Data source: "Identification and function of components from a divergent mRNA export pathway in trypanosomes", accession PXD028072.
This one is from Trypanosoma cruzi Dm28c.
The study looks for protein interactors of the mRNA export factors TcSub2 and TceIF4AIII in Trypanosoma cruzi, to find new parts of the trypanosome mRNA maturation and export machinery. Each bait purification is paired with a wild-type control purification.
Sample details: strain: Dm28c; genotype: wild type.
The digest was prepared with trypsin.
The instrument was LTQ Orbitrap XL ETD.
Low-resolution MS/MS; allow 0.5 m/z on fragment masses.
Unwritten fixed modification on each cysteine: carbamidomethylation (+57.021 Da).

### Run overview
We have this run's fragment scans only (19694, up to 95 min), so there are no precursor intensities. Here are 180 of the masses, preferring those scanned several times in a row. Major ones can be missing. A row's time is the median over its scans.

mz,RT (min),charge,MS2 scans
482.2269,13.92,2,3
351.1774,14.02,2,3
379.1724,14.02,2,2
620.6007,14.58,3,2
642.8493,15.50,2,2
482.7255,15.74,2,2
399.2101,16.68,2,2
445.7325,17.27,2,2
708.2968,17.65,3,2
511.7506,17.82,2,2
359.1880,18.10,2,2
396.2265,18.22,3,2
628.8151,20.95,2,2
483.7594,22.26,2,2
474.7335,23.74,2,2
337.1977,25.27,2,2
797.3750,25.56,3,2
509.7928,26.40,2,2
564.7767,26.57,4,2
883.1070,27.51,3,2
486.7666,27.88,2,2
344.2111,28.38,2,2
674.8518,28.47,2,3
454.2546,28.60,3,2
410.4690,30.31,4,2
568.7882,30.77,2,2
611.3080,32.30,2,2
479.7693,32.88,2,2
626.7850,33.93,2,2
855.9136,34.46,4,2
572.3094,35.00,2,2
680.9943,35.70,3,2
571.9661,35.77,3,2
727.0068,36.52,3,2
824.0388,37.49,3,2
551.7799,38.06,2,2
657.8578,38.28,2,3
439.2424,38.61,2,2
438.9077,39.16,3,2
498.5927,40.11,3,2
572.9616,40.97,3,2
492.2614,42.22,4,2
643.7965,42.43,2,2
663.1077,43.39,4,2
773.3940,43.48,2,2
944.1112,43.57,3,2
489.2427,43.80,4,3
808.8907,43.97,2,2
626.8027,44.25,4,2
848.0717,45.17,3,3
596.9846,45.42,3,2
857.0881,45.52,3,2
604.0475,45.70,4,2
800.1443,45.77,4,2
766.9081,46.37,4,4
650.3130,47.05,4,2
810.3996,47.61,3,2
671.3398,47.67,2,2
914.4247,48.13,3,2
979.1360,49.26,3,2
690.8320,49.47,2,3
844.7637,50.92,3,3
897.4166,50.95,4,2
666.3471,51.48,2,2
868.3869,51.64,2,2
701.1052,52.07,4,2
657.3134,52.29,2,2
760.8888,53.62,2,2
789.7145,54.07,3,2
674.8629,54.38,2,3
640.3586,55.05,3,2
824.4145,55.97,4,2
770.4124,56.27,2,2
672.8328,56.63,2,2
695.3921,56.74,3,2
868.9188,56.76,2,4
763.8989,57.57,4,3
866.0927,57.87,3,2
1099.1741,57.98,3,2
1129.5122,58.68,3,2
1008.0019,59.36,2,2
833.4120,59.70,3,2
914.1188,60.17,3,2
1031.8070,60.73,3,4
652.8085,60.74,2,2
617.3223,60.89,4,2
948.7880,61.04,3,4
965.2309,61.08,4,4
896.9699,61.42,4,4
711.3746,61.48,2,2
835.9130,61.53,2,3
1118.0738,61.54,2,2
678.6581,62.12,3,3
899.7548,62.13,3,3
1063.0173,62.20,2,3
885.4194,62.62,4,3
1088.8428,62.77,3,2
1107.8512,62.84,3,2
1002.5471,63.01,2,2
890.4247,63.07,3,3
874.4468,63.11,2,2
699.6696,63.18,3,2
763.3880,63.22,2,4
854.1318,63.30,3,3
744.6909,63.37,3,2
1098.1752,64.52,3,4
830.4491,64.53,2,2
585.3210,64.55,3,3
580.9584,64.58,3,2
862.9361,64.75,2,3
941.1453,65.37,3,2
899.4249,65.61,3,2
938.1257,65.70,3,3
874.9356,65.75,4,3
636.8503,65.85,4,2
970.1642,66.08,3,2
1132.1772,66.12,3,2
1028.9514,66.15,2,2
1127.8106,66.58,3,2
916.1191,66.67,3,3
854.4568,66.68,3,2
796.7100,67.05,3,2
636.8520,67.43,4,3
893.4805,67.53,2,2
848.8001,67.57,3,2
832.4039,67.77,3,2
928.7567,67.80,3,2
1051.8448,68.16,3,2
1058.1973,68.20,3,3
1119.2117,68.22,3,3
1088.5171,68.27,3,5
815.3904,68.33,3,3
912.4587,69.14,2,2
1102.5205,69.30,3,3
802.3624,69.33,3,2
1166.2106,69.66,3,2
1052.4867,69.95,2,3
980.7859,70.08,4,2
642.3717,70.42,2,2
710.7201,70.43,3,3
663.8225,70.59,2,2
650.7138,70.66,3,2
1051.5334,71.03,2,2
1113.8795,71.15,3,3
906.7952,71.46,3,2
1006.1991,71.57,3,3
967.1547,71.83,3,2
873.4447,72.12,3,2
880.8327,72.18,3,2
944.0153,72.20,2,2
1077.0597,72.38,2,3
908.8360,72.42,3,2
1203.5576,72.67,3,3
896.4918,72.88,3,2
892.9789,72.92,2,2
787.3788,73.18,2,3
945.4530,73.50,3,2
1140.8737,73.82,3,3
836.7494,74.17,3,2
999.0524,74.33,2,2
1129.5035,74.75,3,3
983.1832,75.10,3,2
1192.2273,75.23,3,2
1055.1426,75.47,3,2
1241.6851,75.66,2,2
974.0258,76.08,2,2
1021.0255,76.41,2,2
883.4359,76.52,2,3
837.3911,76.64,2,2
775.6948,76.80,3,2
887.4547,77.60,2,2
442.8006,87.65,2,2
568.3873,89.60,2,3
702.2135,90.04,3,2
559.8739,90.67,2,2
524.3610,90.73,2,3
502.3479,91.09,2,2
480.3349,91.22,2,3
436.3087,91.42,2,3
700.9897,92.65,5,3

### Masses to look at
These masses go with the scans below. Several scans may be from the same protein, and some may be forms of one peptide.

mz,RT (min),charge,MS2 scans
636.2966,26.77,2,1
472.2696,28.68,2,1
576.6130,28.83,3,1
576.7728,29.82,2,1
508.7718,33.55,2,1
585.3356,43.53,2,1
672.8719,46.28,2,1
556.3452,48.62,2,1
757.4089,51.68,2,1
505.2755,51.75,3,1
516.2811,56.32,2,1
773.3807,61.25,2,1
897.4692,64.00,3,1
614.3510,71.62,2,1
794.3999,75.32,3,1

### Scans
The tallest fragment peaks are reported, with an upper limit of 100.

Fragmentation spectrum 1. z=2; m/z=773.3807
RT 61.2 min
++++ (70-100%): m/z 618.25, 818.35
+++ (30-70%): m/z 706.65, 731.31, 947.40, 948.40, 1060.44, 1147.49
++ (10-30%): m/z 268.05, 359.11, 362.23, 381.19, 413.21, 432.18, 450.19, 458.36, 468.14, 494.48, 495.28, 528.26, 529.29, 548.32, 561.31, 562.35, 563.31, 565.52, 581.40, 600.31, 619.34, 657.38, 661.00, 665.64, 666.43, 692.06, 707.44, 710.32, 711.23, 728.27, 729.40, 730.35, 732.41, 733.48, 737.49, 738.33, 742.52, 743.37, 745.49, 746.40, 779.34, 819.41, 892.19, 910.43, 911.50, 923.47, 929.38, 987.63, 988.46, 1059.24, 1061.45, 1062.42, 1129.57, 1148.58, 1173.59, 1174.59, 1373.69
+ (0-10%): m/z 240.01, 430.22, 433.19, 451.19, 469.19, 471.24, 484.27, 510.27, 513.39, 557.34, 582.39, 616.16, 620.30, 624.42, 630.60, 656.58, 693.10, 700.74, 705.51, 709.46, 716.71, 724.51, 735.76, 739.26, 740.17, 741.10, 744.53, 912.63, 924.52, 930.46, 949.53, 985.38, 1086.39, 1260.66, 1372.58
Ions assigned:
- 432.18: y4
- 561.31: y5
- 618.25: y6
- 731.31: y7
- 818.35: y8
- 947.40: y9
- 1060.44: y10
- 1147.49: y11
- 1260.66: y12
- 728.27: b6
- 985.38: b9
- 929.38: y9-H2O
- 268.05: b2-H2O
- 381.19: b3-H2O
- 468.14: b4-H2O
- 710.32: b6-H2O
- 910.43: b8-H2O
- 619.34: y6 13C
- 711.23: b6-H2O 13C
- 732.41: y7 13C
- 819.41: y8 13C
- 948.40: y9 13C
- 1061.45: y10 13C
- 1148.58: y11 13C
Call: [Acetyl]-WGLSLESIGEGAER
Estimated probability: 0.55
Alternative assignments: none of these (confidence 0.45)
Protein: Kinetoplast DNA-associated protein (TCDM_06077, V5BCP2), if the peptide is right

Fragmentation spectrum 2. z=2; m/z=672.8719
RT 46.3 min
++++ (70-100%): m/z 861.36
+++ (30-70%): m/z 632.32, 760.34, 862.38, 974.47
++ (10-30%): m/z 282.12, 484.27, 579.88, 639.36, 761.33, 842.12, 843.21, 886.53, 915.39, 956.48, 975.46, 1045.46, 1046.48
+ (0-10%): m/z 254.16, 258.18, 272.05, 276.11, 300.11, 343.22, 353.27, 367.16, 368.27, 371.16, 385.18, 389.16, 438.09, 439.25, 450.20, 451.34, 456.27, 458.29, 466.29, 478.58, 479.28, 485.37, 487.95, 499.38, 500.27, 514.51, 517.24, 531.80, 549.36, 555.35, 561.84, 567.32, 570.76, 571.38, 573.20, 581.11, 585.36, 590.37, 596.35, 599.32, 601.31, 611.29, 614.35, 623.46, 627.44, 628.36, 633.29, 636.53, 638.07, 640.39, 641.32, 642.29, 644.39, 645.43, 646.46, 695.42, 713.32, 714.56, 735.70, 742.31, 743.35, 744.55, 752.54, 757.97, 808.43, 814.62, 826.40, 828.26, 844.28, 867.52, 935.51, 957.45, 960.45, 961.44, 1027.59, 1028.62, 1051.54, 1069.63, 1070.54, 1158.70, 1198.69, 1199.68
Ions assigned:
- 276.11: y2
- 389.16: y3
- 517.24: y4
- 632.32: y5
- 760.34: y6
- 861.36: y7
- 974.47: y8
- 1045.46: y9
- 1158.70: y10
- 579.88: y10 2+
- 623.46: y11 2+
- 300.11: b3
- 484.27: b5
- 585.36: b6
- 713.32: b7
- 956.48: b9
- 1069.63: b10
- 1198.69: b11
- 742.31: y6-H2O
- 1027.59: y9-H2O
- 570.76: y10-H2O 2+
- 282.12: b3-H2O
- 353.27: b4-H2O
- 466.29: b5-H2O
- 567.32: b6-H2O
- 695.42: b7-H2O
- 1051.54: b10-H2O
- 343.22: a4
- 456.27: a5
- 485.37: b5 13C
- 633.29: y5 13C
- 761.33: y6 13C
- 862.38: y7 13C
- 975.46: y8 13C
- 1028.62: y9-H2O 13C
- 1046.48: y9 13C
- 1199.68: b11 13C
Call: VSLALTQDQIEK
Estimated probability: 0.99
Protein: Kinetoplast DNA-associated protein (TCDM_06077, V5BCP2)

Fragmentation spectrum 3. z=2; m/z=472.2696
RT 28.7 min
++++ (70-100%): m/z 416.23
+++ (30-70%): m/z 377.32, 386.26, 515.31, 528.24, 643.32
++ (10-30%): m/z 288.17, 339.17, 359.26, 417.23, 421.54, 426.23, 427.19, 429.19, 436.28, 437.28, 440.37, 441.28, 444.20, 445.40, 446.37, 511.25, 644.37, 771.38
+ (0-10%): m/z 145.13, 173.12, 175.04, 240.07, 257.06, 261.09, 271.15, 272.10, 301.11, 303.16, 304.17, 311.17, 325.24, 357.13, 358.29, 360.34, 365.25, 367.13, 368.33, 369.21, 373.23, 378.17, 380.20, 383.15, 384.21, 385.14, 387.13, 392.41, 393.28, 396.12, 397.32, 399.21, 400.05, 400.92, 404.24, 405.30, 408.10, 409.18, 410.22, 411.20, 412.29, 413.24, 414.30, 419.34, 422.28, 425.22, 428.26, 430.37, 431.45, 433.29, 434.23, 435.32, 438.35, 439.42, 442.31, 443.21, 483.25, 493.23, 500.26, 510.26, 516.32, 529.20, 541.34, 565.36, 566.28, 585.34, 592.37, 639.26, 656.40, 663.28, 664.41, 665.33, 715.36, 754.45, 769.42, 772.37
Ions assigned:
- 175.04: y1
- 288.17: y2
- 359.26: y3
- 416.23: y4
- 515.31: y5
- 643.32: y6
- 771.38: y7
- 386.26: y7 2+
- 173.12: b2
- 301.11: b3
- 429.19: b4
- 528.24: b5
- 585.34: b6
- 656.40: b7
- 769.42: b8
- 271.15: y2-NH3
- 399.21: y4-NH3
- 411.20: b4-H2O
- 510.26: b5-H2O
- 511.25: b5-NH3
- 639.26: b7-NH3
- 145.13: a2
- 417.23: y4 13C
- 516.32: y5 13C
- 529.20: b5 13C
- 644.37: y6 13C
- 772.37: y7 13C
Call: TAQQVGALR
Estimated probability: 0.99
Protein: Kinetoplast DNA-associated protein (TCDM_06077, V5BCP2)

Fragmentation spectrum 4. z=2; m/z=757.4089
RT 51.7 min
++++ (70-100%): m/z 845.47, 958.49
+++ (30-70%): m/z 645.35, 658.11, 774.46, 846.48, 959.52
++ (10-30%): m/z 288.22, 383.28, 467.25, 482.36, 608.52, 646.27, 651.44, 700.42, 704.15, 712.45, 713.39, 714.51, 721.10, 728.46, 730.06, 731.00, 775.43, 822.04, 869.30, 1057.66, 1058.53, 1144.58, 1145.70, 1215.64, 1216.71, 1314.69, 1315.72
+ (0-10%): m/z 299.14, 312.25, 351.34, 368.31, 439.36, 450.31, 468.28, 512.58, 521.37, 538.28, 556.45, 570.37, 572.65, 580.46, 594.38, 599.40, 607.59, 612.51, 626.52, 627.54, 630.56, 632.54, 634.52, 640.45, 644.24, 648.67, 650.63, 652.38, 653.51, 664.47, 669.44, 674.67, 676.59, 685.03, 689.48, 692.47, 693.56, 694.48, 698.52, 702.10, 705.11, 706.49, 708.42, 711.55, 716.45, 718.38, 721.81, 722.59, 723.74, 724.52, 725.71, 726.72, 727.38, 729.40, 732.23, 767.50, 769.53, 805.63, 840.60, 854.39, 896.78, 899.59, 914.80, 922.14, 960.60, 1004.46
Ions assigned:
- 312.25: y2
- 383.28: y3
- 482.36: y4
- 645.35: y5
- 774.46: y6
- 845.47: y7
- 958.49: y8
- 1057.66: y9
- 1144.58: y10
- 1215.64: y11
- 608.52: y11 2+
- 1314.69: y12
- 658.11: y12 2+
- 299.14: b3
- 556.45: b6
- 669.44: b7
- 439.36: b5-H2O
- 538.28: b6-H2O
- 651.44: b7-H2O
- 712.45: a8
- 646.27: y5 13C
- 775.43: y6 13C
- 846.48: y7 13C
- 959.52: y8 13C
- 1058.53: y9 13C
- 1145.70: y10 13C
- 1216.71: y11 13C
Call: AQVASVLAEYVAHR
Estimated probability: 0.99
Protein: Kinetoplast DNA-associated protein (TCDM_06077, V5BCP2)

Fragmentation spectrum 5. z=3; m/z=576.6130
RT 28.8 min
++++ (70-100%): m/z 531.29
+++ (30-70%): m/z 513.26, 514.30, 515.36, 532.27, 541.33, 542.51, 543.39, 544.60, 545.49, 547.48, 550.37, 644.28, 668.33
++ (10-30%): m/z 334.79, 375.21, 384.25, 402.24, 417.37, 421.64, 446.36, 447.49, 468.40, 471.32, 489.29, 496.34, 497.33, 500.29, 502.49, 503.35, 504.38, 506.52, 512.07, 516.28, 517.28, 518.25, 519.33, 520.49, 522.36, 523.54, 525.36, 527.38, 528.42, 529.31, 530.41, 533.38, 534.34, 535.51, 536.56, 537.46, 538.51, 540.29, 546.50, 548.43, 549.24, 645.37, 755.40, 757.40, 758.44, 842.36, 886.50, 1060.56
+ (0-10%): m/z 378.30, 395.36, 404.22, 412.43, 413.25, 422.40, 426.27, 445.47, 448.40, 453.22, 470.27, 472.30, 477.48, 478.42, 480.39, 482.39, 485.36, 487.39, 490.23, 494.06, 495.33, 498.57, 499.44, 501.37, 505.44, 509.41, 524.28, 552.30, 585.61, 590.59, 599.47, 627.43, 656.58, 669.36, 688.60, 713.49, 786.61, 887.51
Ions assigned:
- 531.29: y4
- 668.33: y5
- 755.40: y6
- 842.36: y7
- 786.61: y13 2+
- 384.25: b3
- 515.36: b4
- 644.28: b5
- 757.40: b6
- 886.50: b7
- 1060.56: b9
- 599.47: b10 2+
- 713.49: b12 2+
- 513.26: y4-H2O
- 497.33: b4-H2O
- 532.27: y4 13C
- 645.37: b5 13C
- 669.36: y5 13C
- 887.51: b7 13C
Call: RLNMELESSHNNQR
Estimated probability: 0.99
Protein: Kinetoplast DNA-associated protein (TCDM_06077, V5BCP2)

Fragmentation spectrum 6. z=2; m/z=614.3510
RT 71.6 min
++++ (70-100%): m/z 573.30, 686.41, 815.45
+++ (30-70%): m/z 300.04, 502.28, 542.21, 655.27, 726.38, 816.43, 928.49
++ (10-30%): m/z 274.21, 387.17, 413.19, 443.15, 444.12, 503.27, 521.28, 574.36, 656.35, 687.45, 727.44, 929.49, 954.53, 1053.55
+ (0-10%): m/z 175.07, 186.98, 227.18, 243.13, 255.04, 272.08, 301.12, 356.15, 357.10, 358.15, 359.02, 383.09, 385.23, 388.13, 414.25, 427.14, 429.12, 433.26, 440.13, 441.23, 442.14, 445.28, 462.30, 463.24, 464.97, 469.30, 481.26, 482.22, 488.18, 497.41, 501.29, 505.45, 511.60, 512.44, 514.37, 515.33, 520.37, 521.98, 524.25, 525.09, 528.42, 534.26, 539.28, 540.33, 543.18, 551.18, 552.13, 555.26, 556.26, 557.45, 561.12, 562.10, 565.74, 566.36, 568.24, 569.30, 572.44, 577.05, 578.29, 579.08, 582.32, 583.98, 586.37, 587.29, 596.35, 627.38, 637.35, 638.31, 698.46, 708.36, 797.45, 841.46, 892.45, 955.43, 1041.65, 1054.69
Ions assigned:
- 175.07: y1
- 274.21: y2
- 387.17: y3
- 502.28: y4
- 573.30: y5
- 686.41: y6
- 815.45: y7
- 928.49: y8
- 1041.65: y9
- 521.28: y9 2+
- 186.98: b2
- 300.04: b3
- 413.19: b4
- 542.21: b5
- 655.27: b6
- 726.38: b7
- 841.46: b8
- 954.53: b9
- 1053.55: b10
- 555.26: y5-H2O
- 556.26: y5-NH3
- 797.45: y7-H2O
- 524.25: b5-H2O
- 637.35: b6-H2O
- 708.36: b7-H2O
- 272.08: a3
- 385.23: a4
- 388.13: y3 13C
- 414.25: b4 13C
- 503.27: y4 13C
- 543.18: b5 13C
- 574.36: y5 13C
- 656.35: b6 13C
- 687.45: y6 13C
- 727.44: b7 13C
- 816.43: y7 13C
- 929.49: y8 13C
- 955.43: b9 13C
- 1054.69: b10 13C
Call: DALLELADIVR
Estimated probability: 0.99
Protein: Kinetoplast DNA-associated protein (TCDM_06077, V5BCP2)

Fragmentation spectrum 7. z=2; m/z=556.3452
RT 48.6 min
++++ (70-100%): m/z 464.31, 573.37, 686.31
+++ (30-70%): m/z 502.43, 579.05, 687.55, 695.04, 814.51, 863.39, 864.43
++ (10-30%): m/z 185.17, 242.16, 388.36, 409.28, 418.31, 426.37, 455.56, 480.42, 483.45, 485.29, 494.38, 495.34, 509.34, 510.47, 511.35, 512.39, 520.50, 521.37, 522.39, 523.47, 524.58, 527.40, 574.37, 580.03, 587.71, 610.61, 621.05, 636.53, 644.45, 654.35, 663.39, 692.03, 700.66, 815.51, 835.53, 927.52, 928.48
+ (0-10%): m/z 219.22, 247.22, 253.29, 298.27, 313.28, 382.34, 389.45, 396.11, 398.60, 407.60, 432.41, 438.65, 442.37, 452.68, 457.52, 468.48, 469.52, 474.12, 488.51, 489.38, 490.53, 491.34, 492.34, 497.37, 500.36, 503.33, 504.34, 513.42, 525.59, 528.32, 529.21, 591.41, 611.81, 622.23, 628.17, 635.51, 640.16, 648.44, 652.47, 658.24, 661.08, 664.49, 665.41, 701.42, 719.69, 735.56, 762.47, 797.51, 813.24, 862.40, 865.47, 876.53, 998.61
Ions assigned:
- 388.36: y4
- 502.43: y5
- 573.37: y6
- 686.31: y7
- 814.51: y8
- 927.52: y9
- 464.31: y9 2+
- 998.61: y10
- 185.17: b2
- 298.27: b3
- 426.37: b4
- 610.61: b6
- 242.16: y2-H2O
- 313.28: y3-H2O
- 485.29: y5-NH3
- 797.51: y8-NH3
- 409.28: b4-NH3
- 522.39: b5-NH3
- 835.53: b9-NH3
- 503.33: y5 13C
- 574.37: y6 13C
- 815.51: y8 13C
- 928.48: y9 13C
Call: IAIQLANGALK
Estimated probability: 0.99
Protein: Kinetoplast DNA-associated protein (TCDM_06077, V5BCP2)

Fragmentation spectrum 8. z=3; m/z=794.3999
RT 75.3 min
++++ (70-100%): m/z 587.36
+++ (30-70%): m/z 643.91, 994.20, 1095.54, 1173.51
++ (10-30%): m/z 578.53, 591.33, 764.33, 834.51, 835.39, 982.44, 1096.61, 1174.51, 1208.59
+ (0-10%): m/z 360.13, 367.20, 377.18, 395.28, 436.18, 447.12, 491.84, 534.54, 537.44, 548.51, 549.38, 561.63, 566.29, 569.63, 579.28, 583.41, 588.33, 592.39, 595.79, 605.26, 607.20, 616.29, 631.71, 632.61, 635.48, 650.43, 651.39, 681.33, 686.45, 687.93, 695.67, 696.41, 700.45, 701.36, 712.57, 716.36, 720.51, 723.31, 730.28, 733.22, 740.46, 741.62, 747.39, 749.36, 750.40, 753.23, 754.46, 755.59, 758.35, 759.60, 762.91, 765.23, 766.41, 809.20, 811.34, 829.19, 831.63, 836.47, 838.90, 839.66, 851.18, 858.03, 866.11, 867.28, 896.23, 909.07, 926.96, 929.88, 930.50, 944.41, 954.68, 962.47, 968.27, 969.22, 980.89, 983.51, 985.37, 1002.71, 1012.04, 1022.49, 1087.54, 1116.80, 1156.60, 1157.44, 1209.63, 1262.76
Ions assigned:
- 360.13: y3
- 447.12: y4
- 591.33: y6
- 834.51: y9
- 962.47: y10
- 1173.51: y12
- 587.36: y12 2+
- 643.91: y13 2+
- 700.45: y14 2+
- 866.11: y17 2+
- 994.20: y19 2+
- 764.33: b7
- 982.44: b9
- 1095.54: b10
- 1208.59: b11
- 605.26: b11 2+
- 968.27: b19 2+
- 944.41: y10-H2O
- 377.18: b4-H2O
- 578.53: y12-H2O 2+ or y12-NH3 2+
- 592.39: y6 13C
- 765.23: b7 13C
- 983.51: b9 13C
- 1096.61: b10 13C
- 1174.51: y12 13C
- 1209.63: b11 13C
Call: [Gln->pyro-Glu]-QPSVQQLAFLLPNQGGEGSSGQR
Estimated probability: 0.99
Protein: Kinetoplast DNA-associated protein (TCDM_06077, V5BCP2)

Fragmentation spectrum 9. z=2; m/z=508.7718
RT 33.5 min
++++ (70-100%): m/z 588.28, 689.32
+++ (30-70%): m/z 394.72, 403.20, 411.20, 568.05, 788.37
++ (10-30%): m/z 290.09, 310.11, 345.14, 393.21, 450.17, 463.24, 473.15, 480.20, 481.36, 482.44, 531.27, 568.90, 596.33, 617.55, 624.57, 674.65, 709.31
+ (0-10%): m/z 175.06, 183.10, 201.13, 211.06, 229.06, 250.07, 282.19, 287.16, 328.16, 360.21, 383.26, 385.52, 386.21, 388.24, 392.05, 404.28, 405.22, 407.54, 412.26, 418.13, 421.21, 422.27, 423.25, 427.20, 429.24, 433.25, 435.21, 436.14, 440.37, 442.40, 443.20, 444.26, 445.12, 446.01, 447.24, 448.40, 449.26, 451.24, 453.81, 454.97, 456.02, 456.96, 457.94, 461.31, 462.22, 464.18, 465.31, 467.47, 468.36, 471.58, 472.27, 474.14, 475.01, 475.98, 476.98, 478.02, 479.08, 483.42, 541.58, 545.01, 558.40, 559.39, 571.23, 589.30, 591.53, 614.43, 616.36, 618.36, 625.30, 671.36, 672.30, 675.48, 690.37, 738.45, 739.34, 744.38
Ions assigned:
- 175.06: y1
- 290.09: y2
- 403.20: y3
- 531.27: y4
- 588.28: y5
- 689.32: y6
- 345.14: y6 2+
- 788.37: y7
- 394.72: y7 2+
- 229.06: b2
- 328.16: b3
- 429.24: b4
- 571.23: y5-NH3
- 671.36: y6-H2O
- 211.06: b2-H2O
- 310.11: b3-H2O
- 411.20: b4-H2O
- 596.33: b6-H2O
- 709.31: b7-H2O
- 201.13: a2
- 404.28: y3 13C
- 412.26: b4-H2O 13C
- 589.30: y5 13C
- 690.37: y6 13C
Call: EVVTGQLDR
Estimated probability: 0.99
Protein: Kinetoplast DNA-associated protein (TCDM_06077, V5BCP2)

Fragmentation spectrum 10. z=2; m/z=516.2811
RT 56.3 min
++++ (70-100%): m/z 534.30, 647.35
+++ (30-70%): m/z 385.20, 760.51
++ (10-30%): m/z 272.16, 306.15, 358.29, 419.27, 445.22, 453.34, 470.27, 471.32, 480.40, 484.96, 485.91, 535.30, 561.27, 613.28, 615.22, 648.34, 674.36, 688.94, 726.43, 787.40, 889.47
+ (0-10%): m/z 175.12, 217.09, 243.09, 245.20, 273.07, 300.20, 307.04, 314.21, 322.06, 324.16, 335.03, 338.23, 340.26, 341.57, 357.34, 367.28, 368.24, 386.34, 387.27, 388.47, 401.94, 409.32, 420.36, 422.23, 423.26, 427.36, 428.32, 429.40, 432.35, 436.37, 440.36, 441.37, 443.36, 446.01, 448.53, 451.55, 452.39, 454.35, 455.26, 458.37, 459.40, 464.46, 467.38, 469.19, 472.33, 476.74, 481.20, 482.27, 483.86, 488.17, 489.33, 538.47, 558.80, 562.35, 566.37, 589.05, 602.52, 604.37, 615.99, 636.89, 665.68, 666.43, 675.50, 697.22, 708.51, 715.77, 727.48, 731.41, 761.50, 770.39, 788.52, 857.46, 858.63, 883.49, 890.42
Ions assigned:
- 175.12: y1
- 306.15: y2
- 419.27: y3
- 534.30: y4
- 647.35: y5
- 760.51: y6
- 889.47: y7
- 445.22: y7 2+
- 272.16: b3
- 385.20: b4
- 613.28: b6
- 726.43: b7
- 857.46: b8
- 367.28: b4-H2O
- 470.27: a5
- 386.34: b4 13C
- 420.36: y3 13C
- 535.30: y4 13C
- 648.34: y5 13C
- 727.48: b7 13C
- 761.50: y6 13C
- 858.63: b8 13C
- 890.42: y7 13C
Call: AAELLDIMR
Estimated probability: 0.99
Protein: Kinetoplast DNA-associated protein (TCDM_06077, V5BCP2)

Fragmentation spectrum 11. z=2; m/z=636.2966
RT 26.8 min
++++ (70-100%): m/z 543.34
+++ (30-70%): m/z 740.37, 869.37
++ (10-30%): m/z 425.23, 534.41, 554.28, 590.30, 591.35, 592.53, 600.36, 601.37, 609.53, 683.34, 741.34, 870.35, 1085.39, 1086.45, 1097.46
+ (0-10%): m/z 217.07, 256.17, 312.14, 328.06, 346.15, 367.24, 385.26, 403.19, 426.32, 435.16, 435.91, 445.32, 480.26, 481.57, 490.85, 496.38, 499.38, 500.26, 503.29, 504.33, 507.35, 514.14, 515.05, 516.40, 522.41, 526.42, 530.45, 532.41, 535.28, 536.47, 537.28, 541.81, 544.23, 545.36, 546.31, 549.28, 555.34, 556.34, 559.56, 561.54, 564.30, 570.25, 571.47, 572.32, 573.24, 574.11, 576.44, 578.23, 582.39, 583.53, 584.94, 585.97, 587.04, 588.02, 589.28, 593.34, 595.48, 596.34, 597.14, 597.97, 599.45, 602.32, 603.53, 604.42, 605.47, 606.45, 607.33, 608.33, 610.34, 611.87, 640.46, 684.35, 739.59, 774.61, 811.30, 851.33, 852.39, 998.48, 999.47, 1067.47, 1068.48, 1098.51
Ions assigned:
- 312.14: y2
- 425.23: y3
- 554.28: y4
- 683.34: y5
- 740.37: y6
- 869.37: y7
- 998.48: y8
- 1085.39: y9
- 543.34: y9 2+
- 403.19: b4
- 589.28: b6
- 1097.46: b10
- 851.33: y7-H2O
- 490.85: y8-H2O 2+
- 1067.47: y9-H2O
- 534.41: y9-H2O 2+
- 256.17: b3-H2O
- 514.14: b5-H2O
- 555.34: y4 13C
- 684.35: y5 13C
- 741.34: y6 13C
- 870.35: y7 13C
- 999.47: y8 13C
- 1086.45: y9 13C
- 1098.51: b10 13C
Call: SVSEEGEELHR
Estimated probability: 0.99
Protein: Kinetoplast DNA-associated protein (TCDM_06077, V5BCP2)

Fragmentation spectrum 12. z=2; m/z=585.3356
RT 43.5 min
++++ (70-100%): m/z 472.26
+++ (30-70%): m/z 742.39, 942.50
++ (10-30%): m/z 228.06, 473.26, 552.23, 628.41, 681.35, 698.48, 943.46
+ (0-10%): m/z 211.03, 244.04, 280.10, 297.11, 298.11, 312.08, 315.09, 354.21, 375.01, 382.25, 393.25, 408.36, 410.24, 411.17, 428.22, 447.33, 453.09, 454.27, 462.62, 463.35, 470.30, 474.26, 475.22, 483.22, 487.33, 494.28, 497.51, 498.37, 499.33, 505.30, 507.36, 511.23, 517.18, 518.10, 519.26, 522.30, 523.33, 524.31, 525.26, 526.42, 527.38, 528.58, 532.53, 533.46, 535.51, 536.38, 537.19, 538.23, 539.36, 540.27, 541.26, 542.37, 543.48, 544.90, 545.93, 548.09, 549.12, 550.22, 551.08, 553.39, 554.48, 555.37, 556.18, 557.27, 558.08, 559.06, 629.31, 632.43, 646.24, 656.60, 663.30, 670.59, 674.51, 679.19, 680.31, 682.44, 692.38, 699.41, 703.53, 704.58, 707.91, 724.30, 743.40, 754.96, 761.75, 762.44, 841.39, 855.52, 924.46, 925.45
Ions assigned:
- 472.26: y4
- 628.41: y6
- 742.39: y7
- 855.52: y8
- 942.50: y9
- 228.06: b2
- 428.22: b4
- 542.37: b5
- 698.48: b7
- 924.46: y9-H2O
- 211.03: b2-NH3
- 297.11: b3-H2O
- 410.24: b4-H2O
- 524.31: b5-H2O
- 525.26: b5-NH3
- 680.31: b7-H2O
- 681.35: b7-NH3
- 473.26: y4 13C
- 629.31: y6 13C
- 682.44: b7-NH3 13C
- 699.41: b7 13C
- 743.40: y7 13C
- 943.46: y9 13C
Call: VQSINGVPSLR
Estimated probability: 0.99
Protein: Kinetoplast DNA-associated protein (TCDM_06077, V5BCP2)

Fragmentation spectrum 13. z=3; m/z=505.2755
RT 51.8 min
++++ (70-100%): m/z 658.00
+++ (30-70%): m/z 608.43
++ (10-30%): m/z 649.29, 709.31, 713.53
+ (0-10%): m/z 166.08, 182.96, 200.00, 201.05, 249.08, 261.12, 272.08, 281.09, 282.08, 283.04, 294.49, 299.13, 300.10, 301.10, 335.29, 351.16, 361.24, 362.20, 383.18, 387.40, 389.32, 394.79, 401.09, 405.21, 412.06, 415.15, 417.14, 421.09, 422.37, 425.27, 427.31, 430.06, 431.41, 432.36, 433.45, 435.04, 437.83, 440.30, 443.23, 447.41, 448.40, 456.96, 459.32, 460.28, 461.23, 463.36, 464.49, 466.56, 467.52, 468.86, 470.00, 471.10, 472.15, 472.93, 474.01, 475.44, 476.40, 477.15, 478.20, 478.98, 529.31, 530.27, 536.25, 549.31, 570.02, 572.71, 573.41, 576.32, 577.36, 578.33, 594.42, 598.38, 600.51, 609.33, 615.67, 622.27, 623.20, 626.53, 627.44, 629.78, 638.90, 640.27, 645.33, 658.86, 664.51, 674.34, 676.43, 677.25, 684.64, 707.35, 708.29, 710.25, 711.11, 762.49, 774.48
Same neutral mass as scan 4, at another charge and at about the same time. Recurring here: that scan's b3, y11 2+ and y12 2+.
Ions assigned:
- 608.43: y11 2+
- 658.00: y12 2+
- 200.00: b2
- 299.13: b3
- 649.29: y12-H2O 2+ or y12-NH3 2+
Call: AQVASVLAEYVAHR
Estimated probability: 0.98
Protein: Kinetoplast DNA-associated protein (TCDM_06077, V5BCP2)

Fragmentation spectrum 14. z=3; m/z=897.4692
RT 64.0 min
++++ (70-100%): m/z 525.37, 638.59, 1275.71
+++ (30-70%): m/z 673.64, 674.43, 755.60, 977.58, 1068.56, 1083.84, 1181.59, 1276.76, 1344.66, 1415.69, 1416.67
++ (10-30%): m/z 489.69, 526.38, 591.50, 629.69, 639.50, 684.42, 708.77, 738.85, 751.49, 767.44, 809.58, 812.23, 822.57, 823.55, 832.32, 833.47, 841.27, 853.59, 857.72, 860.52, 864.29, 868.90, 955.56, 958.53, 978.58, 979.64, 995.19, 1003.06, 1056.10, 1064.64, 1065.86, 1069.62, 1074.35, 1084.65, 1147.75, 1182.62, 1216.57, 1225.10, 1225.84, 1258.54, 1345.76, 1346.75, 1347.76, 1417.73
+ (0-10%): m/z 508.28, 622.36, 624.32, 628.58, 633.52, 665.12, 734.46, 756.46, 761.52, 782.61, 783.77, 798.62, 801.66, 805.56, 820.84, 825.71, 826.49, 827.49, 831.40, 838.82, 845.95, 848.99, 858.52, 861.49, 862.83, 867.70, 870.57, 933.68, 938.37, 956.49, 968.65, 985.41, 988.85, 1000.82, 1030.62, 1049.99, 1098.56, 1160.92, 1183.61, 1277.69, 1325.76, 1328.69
Ions assigned:
- 525.37: y5
- 767.44: y7
- 977.58: y9
- 1064.64: y10
- 1275.71: y12
- 638.59: y12 2+
- 755.60: y14 2+
- 812.23: y15 2+
- 968.65: y18 2+
- 1225.10: y23 2+
- 684.42: b6
- 826.49: b8
- 955.56: b9
- 1068.56: b10
- 1181.59: b11
- 1344.66: b12
- 1415.69: b13
- 857.72: b16 2+
- 1083.84: b20 2+
- 508.28: y5-NH3
- 1328.69: y13-H2O
- 526.38: y5 13C
- 956.49: b9 13C
- 978.58: y9 13C
- 1069.62: b10 13C
- 1182.62: b11 13C
- 1276.76: y12 13C
- 1345.76: b12 13C
- 1416.67: b13 13C
Call: LQQWGAAAELLYAPNSPINQPPSPK
Estimated probability: 0.99
Protein: Kinetoplast DNA-associated protein (TCDM_06077, V5BCP2)

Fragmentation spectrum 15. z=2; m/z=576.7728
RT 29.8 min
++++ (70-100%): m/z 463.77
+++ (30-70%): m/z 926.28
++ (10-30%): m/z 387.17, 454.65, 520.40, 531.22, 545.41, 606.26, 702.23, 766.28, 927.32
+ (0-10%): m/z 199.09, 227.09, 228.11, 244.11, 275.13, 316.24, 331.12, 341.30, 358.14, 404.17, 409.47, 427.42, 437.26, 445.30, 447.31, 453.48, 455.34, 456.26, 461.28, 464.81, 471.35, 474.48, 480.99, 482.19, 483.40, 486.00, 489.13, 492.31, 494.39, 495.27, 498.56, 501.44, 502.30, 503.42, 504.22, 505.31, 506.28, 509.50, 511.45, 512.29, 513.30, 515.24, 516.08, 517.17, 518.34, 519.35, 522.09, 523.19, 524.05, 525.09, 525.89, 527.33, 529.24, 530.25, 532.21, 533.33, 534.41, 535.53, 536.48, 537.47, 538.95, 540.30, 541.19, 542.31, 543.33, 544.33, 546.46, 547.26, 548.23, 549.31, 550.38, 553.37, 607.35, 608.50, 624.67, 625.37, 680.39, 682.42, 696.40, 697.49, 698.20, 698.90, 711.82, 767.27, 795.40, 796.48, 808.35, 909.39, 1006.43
Ions assigned:
- 275.13: y3
- 404.17: y4
- 505.31: y5
- 606.26: y6
- 766.28: y7
- 926.28: y8
- 463.77: y8 2+
- 520.40: y9 2+
- 227.09: b2
- 387.17: b3
- 1006.43: b9
- 454.65: y8-H2O 2+
- 529.24: b4-H2O
- 199.09: a2
- 506.28: y5 13C
- 607.35: y6 13C
- 767.27: y7 13C
- 927.32: y8 13C
Call: LLCCTTEGAK
Estimated probability: 0.99
Protein: Kinetoplast DNA-associated protein (TCDM_06077, V5BCP2)

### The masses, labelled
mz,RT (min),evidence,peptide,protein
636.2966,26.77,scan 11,SVSEEGEELHR,Kinetoplast DNA-associated protein (V5BCP2)
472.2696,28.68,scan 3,TAQQVGALR,Kinetoplast DNA-associated protein (V5BCP2)
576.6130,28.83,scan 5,RLNMELESSHNNQR,Kinetoplast DNA-associated protein (V5BCP2)
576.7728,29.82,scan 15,LLCCTTEGAK,Kinetoplast DNA-associated protein (V5BCP2)
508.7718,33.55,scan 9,EVVTGQLDR,Kinetoplast DNA-associated protein (V5BCP2)
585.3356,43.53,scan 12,VQSINGVPSLR,Kinetoplast DNA-associated protein (V5BCP2)
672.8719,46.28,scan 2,VSLALTQDQIEK,Kinetoplast DNA-associated protein (V5BCP2)
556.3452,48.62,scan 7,IAIQLANGALK,Kinetoplast DNA-associated protein (V5BCP2)
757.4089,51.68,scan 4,AQVASVLAEYVAHR,Kinetoplast DNA-associated protein (V5BCP2)
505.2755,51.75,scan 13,AQVASVLAEYVAHR,Kinetoplast DNA-associated protein (V5BCP2)
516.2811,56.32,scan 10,AAELLDIMR,Kinetoplast DNA-associated protein (V5BCP2)
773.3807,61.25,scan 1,[Acetyl]-WGLSLESIGEGAER (uncertain),"Kinetoplast DNA-associated protein (V5BCP2), if the peptide is right"
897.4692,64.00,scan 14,LQQWGAAAELLYAPNSPINQPPSPK,Kinetoplast DNA-associated protein (V5BCP2)
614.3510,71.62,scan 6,DALLELADIVR,Kinetoplast DNA-associated protein (V5BCP2)
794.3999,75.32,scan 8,[Gln->pyro-Glu]-QPSVQQLAFLLPNQGGEGSSGQR,Kinetoplast DNA-associated protein (V5BCP2)

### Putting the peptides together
- Scans 2, 3, 4, 5, 6, 7, 8, 9, 10, 11, 12, 13, 14 and 15: 13 peptides of Kinetoplast DNA-associated protein (TCDM_06077, V5BCP2). These scans cover residues 65-89, 123-133, 142-164, 197-219, 327-347, 381-414, 510-521 and 710-729 of its 744 residues. Scan 1 may belong here too.